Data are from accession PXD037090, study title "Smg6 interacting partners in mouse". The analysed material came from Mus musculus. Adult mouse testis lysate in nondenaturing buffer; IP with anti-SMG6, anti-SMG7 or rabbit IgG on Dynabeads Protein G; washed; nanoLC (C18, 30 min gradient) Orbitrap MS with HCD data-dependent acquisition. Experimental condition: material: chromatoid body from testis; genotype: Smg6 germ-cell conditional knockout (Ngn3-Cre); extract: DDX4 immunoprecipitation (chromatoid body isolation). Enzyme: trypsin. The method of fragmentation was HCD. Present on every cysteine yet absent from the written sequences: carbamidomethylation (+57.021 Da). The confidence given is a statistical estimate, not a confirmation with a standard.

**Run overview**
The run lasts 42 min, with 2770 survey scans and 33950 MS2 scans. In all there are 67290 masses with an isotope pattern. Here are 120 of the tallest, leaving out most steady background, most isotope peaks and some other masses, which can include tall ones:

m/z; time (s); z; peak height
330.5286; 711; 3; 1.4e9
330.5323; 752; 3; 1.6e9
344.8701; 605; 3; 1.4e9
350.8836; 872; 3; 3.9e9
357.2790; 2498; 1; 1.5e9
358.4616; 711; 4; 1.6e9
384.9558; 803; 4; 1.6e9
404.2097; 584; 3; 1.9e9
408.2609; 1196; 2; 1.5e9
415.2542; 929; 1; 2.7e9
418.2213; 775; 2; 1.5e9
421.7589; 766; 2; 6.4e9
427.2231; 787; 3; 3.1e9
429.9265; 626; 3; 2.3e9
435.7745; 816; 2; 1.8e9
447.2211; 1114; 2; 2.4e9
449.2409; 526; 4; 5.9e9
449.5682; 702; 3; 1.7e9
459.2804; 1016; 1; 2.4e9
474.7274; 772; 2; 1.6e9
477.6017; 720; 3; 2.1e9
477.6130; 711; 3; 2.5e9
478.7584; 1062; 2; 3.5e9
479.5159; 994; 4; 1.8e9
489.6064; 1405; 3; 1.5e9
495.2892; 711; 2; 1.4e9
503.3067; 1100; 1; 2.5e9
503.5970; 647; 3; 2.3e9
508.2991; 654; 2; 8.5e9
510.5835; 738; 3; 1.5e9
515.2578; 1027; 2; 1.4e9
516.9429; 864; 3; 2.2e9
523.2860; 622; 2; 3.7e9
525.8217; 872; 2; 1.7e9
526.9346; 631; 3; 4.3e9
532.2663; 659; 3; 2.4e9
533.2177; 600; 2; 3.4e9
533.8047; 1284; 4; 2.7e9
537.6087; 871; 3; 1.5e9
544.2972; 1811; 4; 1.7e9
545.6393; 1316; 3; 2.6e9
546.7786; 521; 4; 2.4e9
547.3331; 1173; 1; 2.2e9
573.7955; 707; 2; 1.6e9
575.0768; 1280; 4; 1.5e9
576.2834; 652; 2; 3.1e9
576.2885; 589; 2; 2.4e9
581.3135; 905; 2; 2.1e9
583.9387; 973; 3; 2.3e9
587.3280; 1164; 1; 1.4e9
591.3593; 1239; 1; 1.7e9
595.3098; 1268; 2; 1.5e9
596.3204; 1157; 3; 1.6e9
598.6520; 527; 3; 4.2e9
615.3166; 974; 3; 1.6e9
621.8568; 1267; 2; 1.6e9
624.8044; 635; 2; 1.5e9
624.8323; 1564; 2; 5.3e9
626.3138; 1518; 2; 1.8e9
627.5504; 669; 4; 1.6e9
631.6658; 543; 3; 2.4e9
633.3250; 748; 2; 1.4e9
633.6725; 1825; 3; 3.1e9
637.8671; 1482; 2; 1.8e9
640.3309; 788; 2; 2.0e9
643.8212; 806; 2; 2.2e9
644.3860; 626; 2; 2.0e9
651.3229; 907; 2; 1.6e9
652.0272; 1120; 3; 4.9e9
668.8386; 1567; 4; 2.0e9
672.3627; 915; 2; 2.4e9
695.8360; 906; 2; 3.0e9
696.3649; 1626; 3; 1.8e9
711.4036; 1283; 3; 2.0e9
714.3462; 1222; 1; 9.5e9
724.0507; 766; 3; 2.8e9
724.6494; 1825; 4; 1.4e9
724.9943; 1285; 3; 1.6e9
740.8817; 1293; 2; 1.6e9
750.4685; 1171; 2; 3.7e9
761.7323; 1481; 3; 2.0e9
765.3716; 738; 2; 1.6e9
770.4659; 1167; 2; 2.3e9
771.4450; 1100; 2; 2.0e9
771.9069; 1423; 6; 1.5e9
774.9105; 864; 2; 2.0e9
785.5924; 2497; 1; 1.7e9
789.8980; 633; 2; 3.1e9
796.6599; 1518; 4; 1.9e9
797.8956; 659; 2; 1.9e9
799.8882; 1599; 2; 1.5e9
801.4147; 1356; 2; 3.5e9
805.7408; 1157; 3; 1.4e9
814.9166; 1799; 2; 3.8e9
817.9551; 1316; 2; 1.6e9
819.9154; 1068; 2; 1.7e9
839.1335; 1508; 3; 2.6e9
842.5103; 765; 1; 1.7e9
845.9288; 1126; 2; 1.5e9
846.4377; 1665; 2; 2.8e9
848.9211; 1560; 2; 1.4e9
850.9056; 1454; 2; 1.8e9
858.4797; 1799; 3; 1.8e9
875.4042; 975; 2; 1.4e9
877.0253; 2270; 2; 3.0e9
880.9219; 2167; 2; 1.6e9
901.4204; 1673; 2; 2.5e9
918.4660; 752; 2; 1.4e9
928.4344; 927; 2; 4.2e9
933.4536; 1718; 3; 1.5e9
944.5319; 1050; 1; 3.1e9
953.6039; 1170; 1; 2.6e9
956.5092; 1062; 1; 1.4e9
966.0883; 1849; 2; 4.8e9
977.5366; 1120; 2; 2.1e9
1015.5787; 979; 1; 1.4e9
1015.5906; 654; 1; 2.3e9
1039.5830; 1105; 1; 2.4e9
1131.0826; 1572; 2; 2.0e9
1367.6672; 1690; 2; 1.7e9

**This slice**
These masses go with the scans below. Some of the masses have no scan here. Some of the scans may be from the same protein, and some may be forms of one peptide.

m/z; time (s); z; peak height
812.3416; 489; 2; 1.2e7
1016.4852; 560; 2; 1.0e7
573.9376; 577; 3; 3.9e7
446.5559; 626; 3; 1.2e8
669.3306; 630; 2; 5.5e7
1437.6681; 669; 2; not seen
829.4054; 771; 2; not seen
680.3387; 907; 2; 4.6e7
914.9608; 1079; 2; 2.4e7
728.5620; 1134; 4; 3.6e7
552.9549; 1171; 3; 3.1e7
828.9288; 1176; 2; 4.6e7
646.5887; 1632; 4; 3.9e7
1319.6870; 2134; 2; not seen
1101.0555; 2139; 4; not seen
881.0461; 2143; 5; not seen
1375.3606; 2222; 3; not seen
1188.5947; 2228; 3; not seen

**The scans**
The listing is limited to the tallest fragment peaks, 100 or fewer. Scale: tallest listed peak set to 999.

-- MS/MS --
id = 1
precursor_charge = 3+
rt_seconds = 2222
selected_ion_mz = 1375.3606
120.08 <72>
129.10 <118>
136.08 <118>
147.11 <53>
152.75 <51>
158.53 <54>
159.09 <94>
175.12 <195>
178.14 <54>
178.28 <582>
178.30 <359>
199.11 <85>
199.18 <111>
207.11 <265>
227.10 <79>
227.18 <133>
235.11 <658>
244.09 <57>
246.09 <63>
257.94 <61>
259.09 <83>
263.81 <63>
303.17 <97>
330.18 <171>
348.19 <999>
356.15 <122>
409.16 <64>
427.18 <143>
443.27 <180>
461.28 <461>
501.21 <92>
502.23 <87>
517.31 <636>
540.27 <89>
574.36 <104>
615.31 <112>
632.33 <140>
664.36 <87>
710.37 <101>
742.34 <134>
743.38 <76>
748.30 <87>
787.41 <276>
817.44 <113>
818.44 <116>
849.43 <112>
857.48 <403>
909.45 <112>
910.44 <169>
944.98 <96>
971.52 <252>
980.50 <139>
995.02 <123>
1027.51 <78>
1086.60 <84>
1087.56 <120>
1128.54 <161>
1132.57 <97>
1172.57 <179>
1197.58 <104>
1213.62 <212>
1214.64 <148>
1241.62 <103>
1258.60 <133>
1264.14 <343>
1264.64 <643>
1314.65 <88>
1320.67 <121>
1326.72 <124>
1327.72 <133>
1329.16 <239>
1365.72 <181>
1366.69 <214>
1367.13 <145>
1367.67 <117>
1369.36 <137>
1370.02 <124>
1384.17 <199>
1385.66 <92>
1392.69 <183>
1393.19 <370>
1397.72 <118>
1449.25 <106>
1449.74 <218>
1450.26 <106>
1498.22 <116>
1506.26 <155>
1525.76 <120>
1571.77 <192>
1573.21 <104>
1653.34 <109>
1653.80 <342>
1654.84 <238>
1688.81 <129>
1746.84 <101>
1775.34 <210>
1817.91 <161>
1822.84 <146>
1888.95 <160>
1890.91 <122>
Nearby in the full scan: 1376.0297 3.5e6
Matched peaks:
y1 175.12
y5 517.31
y6 632.33
y8 857.48
y9 971.52
y11 1213.62
y12 1326.72
y15 1654.84
y16 1817.91
y16(2+) 909.45
y17 1888.95
y17(2+) 944.98
y23(2+) 1264.14
y25(2+) 1392.69
y26(2+) 1449.25
y27(2+) 1506.26
y28(2+) 1571.77
y30(2+) 1688.81
b2 235.11
b3 348.19
b4 461.28
b5 574.36
b8 817.44
b9 980.50
y6-17 615.31
y25-17(2+) 1384.17
b3-18 330.18
b4-18 443.27
b12-18 1320.67
a2 207.11
internal-EP-28 199.11
internal-LL-28 199.18
internal-EP 227.10
internal-LL 227.18
internal-GDA 244.09
internal-MN 246.09
internal-EE 259.09
internal-PEEA 427.18
imm. F 120.08
imm. Y 136.08
y23(2+) M+1 1264.64
y12 M+1 1327.72
y25(2+) M+1 1393.19
Top hit: SFLLLGDAYMNIQEPEEAIVAYEQALNQNPKDGTLAR picked at isotope +2 95%

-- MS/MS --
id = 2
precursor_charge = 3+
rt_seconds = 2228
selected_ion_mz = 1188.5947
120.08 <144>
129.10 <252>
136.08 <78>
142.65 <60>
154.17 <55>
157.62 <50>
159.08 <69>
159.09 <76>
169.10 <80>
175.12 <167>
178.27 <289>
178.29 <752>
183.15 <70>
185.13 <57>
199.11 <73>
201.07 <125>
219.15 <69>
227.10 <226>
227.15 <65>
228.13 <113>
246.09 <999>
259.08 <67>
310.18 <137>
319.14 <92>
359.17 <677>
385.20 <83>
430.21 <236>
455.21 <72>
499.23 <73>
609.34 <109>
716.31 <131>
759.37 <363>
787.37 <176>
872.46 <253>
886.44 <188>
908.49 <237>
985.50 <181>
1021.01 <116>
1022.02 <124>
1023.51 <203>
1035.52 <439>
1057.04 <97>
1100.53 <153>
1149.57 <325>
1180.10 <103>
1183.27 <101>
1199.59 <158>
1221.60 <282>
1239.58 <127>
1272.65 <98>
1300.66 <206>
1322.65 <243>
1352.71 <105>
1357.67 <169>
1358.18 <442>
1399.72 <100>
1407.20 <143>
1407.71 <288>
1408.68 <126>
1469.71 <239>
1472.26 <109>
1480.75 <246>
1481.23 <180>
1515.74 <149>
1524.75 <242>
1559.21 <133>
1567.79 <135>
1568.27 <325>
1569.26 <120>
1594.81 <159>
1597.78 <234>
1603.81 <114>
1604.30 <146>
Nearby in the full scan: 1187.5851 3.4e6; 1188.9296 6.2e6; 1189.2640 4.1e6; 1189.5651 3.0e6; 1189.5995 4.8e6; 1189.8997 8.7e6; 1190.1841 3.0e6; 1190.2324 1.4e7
Matched peaks:
y2 310.18
y4 609.34
y7 908.49
y8 1023.51
y10 1239.58
y11 1352.71
y17(2+) 1021.01
y23(2+) 1300.66
y24(2+) 1357.67
y25(2+) 1407.20
y26(2+) 1480.75
y28(2+) 1567.79
b2 246.09
b3 359.17
b4 430.21
y1-18 129.10
y10-18 1221.60
y26-17(2+) 1472.26
y27-17(2+) 1515.74
y29-17(2+) 1594.81
b5-18 499.23
b28-17(2+) 1469.71
internal-NGF 319.14
imm. F 120.08
imm. Y 136.08
imm. W 159.09
y24(2+) M+1 1358.18
Top hit: MNLASSFVNGFVNAAFGQDKLLTDDGNKWLYK 90%
Likely co-fragmented peptide: TPEVTCVVVDVSQDDPEVQFTWYINNEQVR [z=3] - y1 175.12, b2 199.11, y6 759.37, y7 872.46, b8 886.44, b9 985.50, y8 1035.52, b10 1100.53, b11 1199.59, y10 1322.65, y12 1597.78

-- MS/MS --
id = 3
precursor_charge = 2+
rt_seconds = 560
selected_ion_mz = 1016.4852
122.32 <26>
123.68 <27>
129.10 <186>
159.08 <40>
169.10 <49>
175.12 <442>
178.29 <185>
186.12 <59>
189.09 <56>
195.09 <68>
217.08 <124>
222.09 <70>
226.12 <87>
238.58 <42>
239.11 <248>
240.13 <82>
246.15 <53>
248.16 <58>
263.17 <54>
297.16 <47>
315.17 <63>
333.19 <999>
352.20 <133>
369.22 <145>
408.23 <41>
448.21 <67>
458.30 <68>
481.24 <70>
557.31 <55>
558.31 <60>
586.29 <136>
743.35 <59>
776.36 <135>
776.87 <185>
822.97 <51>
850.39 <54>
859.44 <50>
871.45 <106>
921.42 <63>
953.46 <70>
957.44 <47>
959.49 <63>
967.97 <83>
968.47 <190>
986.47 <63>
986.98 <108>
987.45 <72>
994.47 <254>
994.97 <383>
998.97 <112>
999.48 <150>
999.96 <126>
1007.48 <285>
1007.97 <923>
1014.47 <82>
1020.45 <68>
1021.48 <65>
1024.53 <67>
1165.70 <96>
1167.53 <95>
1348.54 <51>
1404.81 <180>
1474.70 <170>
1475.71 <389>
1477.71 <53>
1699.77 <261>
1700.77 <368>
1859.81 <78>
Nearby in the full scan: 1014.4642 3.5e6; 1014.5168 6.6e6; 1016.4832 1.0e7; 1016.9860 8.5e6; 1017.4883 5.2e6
Matched peaks:
y1 175.12
y2 246.15
y3 333.19
y4 448.21
y12 1167.53
y15(2+) 776.36
b2 239.11
b3 352.20
b4 481.24
b14(2+) 743.35
b16 1699.77
b16(2+) 850.39
y18-17(2+) 957.44
prec-18(2+) 1007.48
prec-17(2+) 1007.97
internal-SA 159.08
internal-SQV-18 297.16
internal-SQV 315.17
y15(2+) M+1 776.87
b16 M+1 1700.77
Top hit: THLENNRFGGSGSQVDSAR 99%

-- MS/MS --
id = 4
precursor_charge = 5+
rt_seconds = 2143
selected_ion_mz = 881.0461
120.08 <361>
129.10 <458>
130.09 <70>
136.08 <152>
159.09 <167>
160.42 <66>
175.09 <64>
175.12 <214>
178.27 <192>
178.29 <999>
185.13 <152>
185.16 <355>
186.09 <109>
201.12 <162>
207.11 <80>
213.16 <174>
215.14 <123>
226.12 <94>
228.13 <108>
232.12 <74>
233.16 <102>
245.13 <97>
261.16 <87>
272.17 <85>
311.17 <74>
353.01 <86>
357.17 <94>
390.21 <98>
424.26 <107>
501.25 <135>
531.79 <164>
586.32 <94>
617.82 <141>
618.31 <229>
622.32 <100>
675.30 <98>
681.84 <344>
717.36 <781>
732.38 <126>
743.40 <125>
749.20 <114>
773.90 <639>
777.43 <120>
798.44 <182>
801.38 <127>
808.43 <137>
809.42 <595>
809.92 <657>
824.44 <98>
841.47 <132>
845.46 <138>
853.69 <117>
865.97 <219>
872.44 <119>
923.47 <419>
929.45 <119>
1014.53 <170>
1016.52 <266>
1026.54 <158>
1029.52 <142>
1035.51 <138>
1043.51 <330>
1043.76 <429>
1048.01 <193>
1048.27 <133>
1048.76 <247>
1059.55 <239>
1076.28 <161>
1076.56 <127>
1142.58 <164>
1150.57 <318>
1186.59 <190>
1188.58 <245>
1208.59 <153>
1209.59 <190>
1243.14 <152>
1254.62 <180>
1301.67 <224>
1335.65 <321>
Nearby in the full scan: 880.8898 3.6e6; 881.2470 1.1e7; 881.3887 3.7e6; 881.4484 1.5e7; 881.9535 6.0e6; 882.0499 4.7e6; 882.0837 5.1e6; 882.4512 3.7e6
Matched peaks:
y1 175.12
y9(2+) 531.79
y11(2+) 617.82
y12(2+) 681.84
y13(2+) 717.36
y14(2+) 773.90
y15(2+) 809.42
y16(2+) 865.97
y17(2+) 923.47
y33(3+) 1208.59
b2 213.16
b7 777.43
b24(2+) 1335.65
y4-17(2+) 245.13
a2 185.16
internal-LQD 357.17
imm. F 120.08
y11(2+) M+1 618.31
y15(2+) M+1 809.92
Top hit: VLQDAIHEFSGTCEELRVTIANADLALAQGDTDRALSMLR picked at isotope +1 90%

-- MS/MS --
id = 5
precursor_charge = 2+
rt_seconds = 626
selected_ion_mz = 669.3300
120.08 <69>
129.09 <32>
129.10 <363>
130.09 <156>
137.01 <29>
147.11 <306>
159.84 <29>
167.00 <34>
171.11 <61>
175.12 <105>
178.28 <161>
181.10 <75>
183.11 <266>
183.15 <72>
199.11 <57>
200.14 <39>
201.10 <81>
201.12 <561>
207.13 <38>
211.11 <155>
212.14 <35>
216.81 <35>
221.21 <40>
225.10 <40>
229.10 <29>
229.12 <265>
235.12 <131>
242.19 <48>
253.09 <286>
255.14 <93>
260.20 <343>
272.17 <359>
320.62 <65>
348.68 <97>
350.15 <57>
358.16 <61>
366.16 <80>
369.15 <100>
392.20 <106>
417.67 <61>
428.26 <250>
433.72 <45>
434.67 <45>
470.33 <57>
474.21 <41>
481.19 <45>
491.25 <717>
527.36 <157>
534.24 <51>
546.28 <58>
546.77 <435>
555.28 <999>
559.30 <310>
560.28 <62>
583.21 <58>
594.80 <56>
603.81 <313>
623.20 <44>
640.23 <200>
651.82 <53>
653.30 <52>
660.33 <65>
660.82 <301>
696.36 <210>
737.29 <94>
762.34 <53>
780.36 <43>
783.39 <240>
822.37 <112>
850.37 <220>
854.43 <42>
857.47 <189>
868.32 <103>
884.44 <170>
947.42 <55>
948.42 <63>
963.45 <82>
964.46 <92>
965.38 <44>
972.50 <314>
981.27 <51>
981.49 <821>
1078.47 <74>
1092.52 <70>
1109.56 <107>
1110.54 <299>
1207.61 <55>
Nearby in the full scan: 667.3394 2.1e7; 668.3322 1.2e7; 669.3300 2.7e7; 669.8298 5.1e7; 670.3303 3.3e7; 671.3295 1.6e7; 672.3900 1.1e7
Matched peaks:
y1 147.11
y2 260.20
y4 470.33
y5 527.36
y8 857.47
y9 972.50
y10 1109.56
y10(2+) 555.28
y11(2+) 603.81
b2 229.10
b3 366.16
b4 481.19
b8 868.32
b8(2+) 434.67
b9 965.38
b10 1078.47
y1-18 129.10
y1-17 130.09
y2-18 242.19
y10-17 1092.52
y10-18(2+) 546.28
y10-17(2+) 546.77
y11-18(2+) 594.80
a2 201.10
prec-18(2+) 660.33
prec-17(2+) 660.82
internal-PHD 350.15
Top hit: MPHDSNEGPILK 99%

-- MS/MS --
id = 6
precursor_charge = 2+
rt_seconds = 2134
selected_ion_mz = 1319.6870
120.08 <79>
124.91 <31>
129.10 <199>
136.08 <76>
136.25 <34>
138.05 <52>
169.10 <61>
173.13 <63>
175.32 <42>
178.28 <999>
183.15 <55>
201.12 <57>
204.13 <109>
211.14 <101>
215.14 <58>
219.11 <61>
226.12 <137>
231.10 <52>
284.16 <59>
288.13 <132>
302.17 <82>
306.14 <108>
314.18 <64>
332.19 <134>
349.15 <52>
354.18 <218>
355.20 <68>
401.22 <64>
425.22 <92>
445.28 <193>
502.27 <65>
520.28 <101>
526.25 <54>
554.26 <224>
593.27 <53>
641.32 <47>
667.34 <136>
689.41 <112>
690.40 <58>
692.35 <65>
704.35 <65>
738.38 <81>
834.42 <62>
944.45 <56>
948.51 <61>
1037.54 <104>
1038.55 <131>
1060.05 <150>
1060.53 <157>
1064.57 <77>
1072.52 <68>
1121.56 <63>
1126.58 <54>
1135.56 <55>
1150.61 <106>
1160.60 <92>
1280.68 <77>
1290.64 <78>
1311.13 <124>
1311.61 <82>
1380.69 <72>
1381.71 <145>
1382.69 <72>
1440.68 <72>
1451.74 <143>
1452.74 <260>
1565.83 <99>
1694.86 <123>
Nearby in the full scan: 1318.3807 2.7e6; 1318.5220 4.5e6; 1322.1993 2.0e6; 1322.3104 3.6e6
Matched peaks:
y2 204.13
y3 332.19
y4 445.28
y6 689.41
y9 1038.55
y11 1280.68
y12 1381.71
y13 1452.74
y14 1565.83
y15 1694.86
y19(2+) 1060.05
b2 219.11
b3 306.14
b5 520.28
y1-18 129.10
b3-18 288.13
b4-18 401.22
b5-18 502.27
internal-SLT-18 284.16
internal-SLT 302.17
internal-PQQ 354.18
internal-PQQA 425.22
internal-PQQAE 554.26
internal-PQQAEI 667.34
imm. F 120.08
imm. Y 136.08
Top hit: AFSLTPQQAEIATELGYQ(+0.98)MILQGK 55% or AFSLTPQQAEIATELGYQMILQGK picked at isotope +1 35%

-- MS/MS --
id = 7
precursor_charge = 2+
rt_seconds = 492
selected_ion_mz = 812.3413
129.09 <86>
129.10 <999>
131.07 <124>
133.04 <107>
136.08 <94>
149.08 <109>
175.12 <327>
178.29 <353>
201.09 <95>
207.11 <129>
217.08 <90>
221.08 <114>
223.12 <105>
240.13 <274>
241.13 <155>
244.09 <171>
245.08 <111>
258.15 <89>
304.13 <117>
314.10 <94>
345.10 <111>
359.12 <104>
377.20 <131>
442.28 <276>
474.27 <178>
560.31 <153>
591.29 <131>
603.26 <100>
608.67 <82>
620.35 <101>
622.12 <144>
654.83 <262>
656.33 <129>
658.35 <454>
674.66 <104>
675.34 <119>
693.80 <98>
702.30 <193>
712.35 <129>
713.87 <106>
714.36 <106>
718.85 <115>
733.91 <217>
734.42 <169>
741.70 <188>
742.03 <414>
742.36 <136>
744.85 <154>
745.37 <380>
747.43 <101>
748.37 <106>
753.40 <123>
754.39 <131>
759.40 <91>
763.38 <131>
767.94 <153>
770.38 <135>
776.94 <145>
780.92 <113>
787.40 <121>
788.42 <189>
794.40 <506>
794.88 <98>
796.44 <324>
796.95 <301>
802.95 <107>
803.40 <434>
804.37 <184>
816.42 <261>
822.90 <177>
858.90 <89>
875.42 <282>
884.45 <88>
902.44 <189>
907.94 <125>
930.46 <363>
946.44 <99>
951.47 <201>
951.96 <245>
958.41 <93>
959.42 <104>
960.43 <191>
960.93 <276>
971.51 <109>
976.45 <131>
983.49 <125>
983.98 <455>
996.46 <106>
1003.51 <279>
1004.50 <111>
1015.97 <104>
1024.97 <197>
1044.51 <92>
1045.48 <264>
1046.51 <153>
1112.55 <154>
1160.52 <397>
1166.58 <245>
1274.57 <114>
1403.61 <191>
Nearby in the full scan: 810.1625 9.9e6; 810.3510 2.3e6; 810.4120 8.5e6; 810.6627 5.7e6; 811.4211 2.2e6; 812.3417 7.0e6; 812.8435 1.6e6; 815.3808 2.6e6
Matched peaks:
y2 221.08
b2 258.15
b4 442.28
b6 658.35
b7 745.37
b8 816.42
b9 930.46
b10 1045.48
b11 1160.52
b12 1274.57
b13 1403.61
b13(2+) 702.30
b2-17 241.13
b13-17(2+) 693.80
a8 788.42
Top hit: TRLASESANDDNEDS 99%

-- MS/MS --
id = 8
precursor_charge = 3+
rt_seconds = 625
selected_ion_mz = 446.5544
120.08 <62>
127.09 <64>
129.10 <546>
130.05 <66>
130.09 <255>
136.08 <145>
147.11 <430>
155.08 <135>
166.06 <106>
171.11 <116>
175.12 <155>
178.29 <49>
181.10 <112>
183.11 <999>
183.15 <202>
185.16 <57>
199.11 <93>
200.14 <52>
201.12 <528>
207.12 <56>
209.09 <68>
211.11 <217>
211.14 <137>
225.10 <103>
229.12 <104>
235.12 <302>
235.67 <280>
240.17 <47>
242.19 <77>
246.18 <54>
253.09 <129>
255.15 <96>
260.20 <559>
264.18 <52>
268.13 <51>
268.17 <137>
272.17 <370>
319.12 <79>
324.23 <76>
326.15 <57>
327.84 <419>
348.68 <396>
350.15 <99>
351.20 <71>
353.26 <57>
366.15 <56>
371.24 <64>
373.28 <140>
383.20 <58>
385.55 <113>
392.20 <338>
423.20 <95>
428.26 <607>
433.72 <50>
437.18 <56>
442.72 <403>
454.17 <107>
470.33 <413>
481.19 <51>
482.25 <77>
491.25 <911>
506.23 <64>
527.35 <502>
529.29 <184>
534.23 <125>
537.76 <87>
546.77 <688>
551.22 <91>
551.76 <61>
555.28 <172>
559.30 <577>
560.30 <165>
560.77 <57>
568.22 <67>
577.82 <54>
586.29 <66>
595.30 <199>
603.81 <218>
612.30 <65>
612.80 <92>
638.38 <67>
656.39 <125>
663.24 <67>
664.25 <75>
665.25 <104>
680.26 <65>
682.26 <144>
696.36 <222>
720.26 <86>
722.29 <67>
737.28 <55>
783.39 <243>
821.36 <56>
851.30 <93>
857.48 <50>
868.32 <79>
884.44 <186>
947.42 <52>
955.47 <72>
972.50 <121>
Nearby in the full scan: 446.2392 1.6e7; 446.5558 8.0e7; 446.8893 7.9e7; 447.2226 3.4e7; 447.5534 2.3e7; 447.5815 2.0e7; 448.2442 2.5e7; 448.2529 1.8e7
The same neutral mass as scan 5, in a different charge state and at about the same time. Shared peaks include scan 5's y1, y2, y4, y5, y8, y9, y10(2+) and y11(2+).
Matched peaks:
y1 147.11
y2 260.20
y3 373.28
y4 470.33
y4(2+) 235.67
y5 527.35
y5(2+) 264.18
y6 656.39
y8 857.48
y9 972.50
y10(2+) 555.28
y11(2+) 603.81
b4 481.19
b5 568.22
b6 682.26
b8 868.32
y1-18 129.10
y1-17 130.09
y2-18 242.19
y6-18 638.38
y9-17 955.47
y10-17(2+) 546.77
y11-17(2+) 595.30
b6-18 664.25
b8-17 851.30
internal-GPI 268.17
internal-PIL 324.23
internal-PHD 350.15
internal-PHDS 437.18
internal-HDSN 454.17
internal-PHDSN 551.22
internal-PHDSNE 680.26
Top hit: MPHDSNEGPILK 99%

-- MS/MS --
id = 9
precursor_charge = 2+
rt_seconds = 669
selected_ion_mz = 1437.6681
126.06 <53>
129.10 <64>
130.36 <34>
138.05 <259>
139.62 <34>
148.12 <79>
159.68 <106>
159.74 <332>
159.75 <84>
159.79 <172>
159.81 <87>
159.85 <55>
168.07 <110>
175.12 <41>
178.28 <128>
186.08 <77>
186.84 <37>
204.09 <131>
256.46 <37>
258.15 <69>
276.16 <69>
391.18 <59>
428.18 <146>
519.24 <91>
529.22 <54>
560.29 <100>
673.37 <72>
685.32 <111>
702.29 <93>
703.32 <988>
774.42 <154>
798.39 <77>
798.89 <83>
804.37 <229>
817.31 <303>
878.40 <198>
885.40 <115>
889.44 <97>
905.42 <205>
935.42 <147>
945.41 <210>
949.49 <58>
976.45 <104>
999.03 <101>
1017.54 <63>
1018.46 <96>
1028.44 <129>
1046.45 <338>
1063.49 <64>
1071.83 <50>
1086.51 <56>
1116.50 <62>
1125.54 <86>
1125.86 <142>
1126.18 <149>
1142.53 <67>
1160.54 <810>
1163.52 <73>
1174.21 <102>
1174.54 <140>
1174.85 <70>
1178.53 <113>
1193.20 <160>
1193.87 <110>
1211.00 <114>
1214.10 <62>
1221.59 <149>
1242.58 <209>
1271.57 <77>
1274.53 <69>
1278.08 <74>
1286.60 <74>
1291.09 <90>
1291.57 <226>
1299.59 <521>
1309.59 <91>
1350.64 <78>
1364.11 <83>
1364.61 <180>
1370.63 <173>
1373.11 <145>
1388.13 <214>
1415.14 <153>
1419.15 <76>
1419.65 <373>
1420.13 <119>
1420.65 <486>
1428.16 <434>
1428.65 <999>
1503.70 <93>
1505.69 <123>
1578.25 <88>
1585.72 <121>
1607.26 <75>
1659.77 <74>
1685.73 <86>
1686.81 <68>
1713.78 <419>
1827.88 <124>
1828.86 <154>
Matched peaks:
y2 276.16
y3 391.18
y5 519.24
y7 703.32
y8 804.37
y9 905.42
y10 976.45
y11 1063.49
y12 1160.54
y15 1503.70
y18 1827.88
y24(2+) 1221.59
y26(2+) 1350.64
b20(2+) 1086.51
b22(2+) 1178.53
b24(2+) 1242.58
b26(2+) 1364.61
y1-18 129.10
y2-18 258.15
y7-18 685.32
y11-17 1046.45
y12-18 1142.53
y13-17 1271.57
y17-17 1713.78
b25-18(2+) 1291.09
b25-17(2+) 1291.57
prec-18(2+) 1428.65
internal-PSGAD 428.18
Top hit: (+43.01)-MEEGGRDKTPVQSQQPSATTPSGADEK 50%

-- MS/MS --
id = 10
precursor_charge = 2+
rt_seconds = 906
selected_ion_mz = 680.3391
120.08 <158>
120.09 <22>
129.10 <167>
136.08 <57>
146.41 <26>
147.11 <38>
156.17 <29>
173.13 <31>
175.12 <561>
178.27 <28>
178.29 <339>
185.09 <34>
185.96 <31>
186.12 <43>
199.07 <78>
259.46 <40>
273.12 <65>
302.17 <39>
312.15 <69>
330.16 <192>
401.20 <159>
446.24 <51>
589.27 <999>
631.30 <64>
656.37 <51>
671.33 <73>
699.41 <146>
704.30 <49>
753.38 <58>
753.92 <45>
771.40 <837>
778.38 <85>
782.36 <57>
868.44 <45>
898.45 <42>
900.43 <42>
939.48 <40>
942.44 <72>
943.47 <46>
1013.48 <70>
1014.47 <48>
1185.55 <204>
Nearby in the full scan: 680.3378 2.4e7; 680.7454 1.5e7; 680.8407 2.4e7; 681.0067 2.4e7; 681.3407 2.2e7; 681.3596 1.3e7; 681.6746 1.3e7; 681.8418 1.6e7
Matched peaks:
y1 175.12
y5 589.27
y6 704.30
b3 330.16
b4 401.20
b6 656.37
b7 771.40
b8 868.44
b9 939.48
b11 1185.55
y2-17 273.12
y8-17 942.44
y9-17 1013.48
b2-18 199.07
b3-18 312.15
b7-18 753.38
a3 302.17
prec-18(2+) 671.33
Top hit: (+42.01)-SSLAVRDPAMDR 99%

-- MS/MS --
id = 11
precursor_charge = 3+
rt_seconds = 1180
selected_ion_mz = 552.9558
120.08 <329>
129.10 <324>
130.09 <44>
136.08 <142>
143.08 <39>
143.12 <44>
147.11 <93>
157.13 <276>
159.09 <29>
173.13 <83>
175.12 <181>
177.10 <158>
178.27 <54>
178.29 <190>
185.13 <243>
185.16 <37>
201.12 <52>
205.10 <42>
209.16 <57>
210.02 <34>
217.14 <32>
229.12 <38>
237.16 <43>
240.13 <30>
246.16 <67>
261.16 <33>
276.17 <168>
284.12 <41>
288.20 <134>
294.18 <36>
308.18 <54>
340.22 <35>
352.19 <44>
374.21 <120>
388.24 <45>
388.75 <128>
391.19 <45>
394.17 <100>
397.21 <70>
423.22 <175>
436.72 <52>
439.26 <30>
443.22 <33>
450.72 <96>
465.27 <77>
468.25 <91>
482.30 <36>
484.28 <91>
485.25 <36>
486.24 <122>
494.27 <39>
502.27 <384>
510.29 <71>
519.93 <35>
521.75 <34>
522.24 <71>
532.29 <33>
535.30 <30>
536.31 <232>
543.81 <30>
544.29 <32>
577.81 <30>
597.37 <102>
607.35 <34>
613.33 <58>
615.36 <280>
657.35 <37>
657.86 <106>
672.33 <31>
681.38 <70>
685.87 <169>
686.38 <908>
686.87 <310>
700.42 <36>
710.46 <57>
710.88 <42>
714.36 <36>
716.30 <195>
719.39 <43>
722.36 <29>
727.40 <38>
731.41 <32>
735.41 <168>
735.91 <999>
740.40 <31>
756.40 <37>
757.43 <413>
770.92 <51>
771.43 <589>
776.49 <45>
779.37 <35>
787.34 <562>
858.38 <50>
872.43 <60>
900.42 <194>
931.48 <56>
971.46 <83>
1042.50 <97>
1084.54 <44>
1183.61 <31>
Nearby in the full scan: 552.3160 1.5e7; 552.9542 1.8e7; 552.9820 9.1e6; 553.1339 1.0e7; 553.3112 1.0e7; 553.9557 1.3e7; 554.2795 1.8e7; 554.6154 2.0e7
Matched peaks:
y1 175.12
y2 246.16
y3 374.21
y4 502.27
y5 615.36
y5(2+) 308.18
y7 757.43
b6 716.30
b7 787.34
b7(2+) 394.17
b8 900.42
b8(2+) 450.72
b9 971.46
b9(2+) 486.24
b10 1042.50
b10(2+) 521.75
y4-17 485.25
a8 872.43
Top hit: MERPSDAIAALQQAR 99%

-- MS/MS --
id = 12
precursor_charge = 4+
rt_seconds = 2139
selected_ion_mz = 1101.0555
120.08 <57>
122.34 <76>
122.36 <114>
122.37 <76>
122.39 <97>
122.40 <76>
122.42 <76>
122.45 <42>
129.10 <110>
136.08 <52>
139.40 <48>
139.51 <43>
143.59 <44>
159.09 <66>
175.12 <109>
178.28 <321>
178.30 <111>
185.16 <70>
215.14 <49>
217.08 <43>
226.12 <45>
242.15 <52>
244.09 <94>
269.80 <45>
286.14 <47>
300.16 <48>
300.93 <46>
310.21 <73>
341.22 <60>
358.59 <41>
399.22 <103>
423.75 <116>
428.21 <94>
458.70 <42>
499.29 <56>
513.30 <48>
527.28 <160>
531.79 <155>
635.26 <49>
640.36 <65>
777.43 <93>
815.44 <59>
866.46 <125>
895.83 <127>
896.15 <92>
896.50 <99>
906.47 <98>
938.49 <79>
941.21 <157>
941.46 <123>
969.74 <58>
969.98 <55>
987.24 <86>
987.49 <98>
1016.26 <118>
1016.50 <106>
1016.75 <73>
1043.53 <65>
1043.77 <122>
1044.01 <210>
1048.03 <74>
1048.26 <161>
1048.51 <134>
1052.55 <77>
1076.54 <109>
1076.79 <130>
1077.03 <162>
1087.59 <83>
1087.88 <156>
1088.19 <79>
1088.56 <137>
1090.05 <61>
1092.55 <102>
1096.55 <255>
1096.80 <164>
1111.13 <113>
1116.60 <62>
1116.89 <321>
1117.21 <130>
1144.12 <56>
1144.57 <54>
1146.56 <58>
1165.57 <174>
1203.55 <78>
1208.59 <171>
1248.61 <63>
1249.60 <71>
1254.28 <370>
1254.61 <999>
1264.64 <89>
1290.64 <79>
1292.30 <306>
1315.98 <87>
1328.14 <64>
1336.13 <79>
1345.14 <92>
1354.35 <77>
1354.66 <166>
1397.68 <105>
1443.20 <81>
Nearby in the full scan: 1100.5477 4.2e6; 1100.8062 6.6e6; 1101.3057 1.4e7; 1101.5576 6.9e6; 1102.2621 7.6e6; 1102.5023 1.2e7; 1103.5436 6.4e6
Matched peaks:
y1 175.12
y7(2+) 423.75
y9(2+) 531.79
y26(3+) 938.49
y32(3+) 1165.57
y33(3+) 1208.59
y34(3+) 1254.28
b3 341.22
b5 527.28
b6 640.36
b7 777.43
b8 906.47
a2 185.16
a5 499.29
prec-17(4+) 1096.55
imm. F 120.08
prec-17(4+) M+1 1096.80
y34(3+) M+1 1254.61
Top hit: VLQDAIHEFSGTCEELRVTIANADLALAQGDTDRALSMLR picked at isotope +1 40% or VLQDAIHEFSGTCEELRVTIANADLALAQ(+0.98)GDTDRALSMLR 10% or VLQDAIHEFSGTCEELRVTIAN(+0.98)ADLALAQGDTDRALSMLR 10%

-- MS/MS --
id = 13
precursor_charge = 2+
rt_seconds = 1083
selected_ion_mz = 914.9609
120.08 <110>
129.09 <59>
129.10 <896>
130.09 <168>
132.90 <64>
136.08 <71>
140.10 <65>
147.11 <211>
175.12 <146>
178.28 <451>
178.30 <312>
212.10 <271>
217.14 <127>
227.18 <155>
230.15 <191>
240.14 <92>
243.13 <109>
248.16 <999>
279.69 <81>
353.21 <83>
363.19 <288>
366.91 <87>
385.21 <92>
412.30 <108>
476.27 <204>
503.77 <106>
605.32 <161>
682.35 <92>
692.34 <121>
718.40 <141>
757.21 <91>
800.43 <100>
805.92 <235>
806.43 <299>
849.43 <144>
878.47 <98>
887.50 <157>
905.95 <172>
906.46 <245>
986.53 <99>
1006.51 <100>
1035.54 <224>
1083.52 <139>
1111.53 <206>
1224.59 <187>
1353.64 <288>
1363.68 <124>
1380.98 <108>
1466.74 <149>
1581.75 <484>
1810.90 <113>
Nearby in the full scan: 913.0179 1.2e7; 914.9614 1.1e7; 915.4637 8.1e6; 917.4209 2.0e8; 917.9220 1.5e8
Matched peaks:
y1 147.11
y2 248.16
y3 363.19
y4 476.27
y5 605.32
y6 718.40
y14(2+) 805.92
y15(2+) 849.43
b10 1111.53
b11 1224.59
b12 1353.64
b13 1466.74
b14 1581.75
y1-18 129.10
y1-17 130.09
y2-18 230.15
a10 1083.52
prec-18(2+) 905.95
prec-17(2+) 906.46
internal-PN 212.10
internal-IL 227.18
internal-LE 243.13
y14(2+) M+1 806.43
Top hit: MSPNPDREAILELDTK 99%

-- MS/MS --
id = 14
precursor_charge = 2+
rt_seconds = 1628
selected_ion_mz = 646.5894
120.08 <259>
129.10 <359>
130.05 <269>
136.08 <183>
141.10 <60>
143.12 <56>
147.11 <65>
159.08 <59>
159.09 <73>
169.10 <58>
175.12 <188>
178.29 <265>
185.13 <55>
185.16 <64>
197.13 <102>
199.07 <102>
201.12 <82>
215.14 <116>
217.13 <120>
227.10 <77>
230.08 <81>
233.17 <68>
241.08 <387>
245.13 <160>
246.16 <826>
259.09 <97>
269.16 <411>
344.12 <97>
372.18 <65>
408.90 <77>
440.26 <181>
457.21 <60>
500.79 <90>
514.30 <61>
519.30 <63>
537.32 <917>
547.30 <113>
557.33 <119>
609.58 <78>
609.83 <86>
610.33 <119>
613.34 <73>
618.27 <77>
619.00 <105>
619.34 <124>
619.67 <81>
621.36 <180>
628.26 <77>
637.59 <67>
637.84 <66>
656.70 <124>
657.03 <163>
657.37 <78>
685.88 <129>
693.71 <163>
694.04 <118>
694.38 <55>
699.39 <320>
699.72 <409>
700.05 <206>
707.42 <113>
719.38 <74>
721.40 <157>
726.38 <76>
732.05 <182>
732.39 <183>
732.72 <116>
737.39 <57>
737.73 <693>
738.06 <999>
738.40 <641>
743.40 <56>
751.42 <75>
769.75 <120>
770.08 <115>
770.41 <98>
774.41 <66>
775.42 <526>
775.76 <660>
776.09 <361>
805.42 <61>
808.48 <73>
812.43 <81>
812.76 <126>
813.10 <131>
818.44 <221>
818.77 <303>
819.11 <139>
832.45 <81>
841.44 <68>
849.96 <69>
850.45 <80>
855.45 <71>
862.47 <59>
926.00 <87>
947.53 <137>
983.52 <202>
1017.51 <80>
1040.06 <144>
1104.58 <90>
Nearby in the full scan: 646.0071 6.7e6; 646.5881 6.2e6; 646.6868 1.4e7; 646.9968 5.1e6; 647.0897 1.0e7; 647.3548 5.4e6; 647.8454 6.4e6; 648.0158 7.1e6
Matched peaks: no ion series assigned
Top hit: unknown

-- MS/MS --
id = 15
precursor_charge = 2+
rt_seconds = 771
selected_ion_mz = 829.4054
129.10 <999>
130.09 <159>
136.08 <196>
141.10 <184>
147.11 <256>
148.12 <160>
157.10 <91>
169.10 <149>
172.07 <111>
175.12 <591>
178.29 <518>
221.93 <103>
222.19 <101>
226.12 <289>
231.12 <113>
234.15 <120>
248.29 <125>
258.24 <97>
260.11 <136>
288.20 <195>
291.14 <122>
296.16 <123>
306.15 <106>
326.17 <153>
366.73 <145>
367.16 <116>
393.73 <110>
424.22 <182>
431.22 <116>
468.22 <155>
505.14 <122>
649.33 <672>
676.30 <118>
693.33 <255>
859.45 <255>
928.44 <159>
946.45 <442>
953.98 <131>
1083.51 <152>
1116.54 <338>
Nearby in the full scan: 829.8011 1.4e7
Matched peaks:
y1 147.11
y3 424.22
y5 649.33
y7 859.45
y9 1116.54
b2 169.10
y1-18 129.10
y1-17 130.09
y12-17(2+) 693.33
a2 141.10
imm. Y 136.08
Top hit: APSGTQPCPLPQYNK 90%

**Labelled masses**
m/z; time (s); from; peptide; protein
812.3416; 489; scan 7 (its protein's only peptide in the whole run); TRLASESANDDNEDS; Hdgfl2 (rests on one peptide)
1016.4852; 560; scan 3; THLENNRFGGSGSQVDSAR; Psmd2
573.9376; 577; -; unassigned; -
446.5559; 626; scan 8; MPHDSNEGPILK; Ttc21b
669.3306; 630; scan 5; MPHDSNEGPILK; Ttc21b
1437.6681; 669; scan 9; (+43.01)-MEEGGRDKTPVQSQQPSATTPSGADEK (only a guess); Psmd2, if the peptide is right
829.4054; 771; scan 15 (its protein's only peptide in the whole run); APSGTQPCPLPQYNK; Nup210l (rests on one peptide)
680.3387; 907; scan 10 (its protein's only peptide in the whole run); (+42.01)-SSLAVRDPAMDR; Cstf2t (rests on one peptide)
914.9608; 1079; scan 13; MSPNPDREAILELDTK; Ttc21b
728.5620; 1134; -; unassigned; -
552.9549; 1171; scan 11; MERPSDAIAALQQAR; Ttc21b
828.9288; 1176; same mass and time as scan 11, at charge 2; MERPSDAIAALQQAR; Ttc21b
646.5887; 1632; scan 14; unassigned; -
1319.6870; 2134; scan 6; AFSLTPQQAEIATELGYQ(+0.98)MILQGK (uncertain); Ttc21b
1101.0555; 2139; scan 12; VLQDAIHEFSGTCEELRVTIANADLALAQGDTDRALSMLR picked at isotope +1 (only a guess); Ttc21b, if the peptide is right
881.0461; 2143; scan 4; VLQDAIHEFSGTCEELRVTIANADLALAQGDTDRALSMLR picked at isotope +1; Ttc21b
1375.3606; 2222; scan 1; SFLLLGDAYMNIQEPEEAIVAYEQALNQNPKDGTLAR picked at isotope +2; Ttc21b
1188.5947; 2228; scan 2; MNLASSFVNGFVNAAFGQDKLLTDDGNKWLYK; Psmd2

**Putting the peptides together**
- Scans 1, 4, 5, 6, 8, 11 and 13: 6 peptides of Tetratricopeptide repeat protein 21B (Ttc21b, Q0HA38). These scans cover residues 83-98, 137-148, 316-339, 638-677, 723-759 and 843-857 of its 1315 residues. Scan 12 may belong here too.
- Scans 2 and 3: 2 peptides of 26S proteasome non-ATPase regulatory subunit 2 (Psmd2, Q8VDM4). These scans cover residues 351-401 of its 908 residues. Scan 9 may belong here too.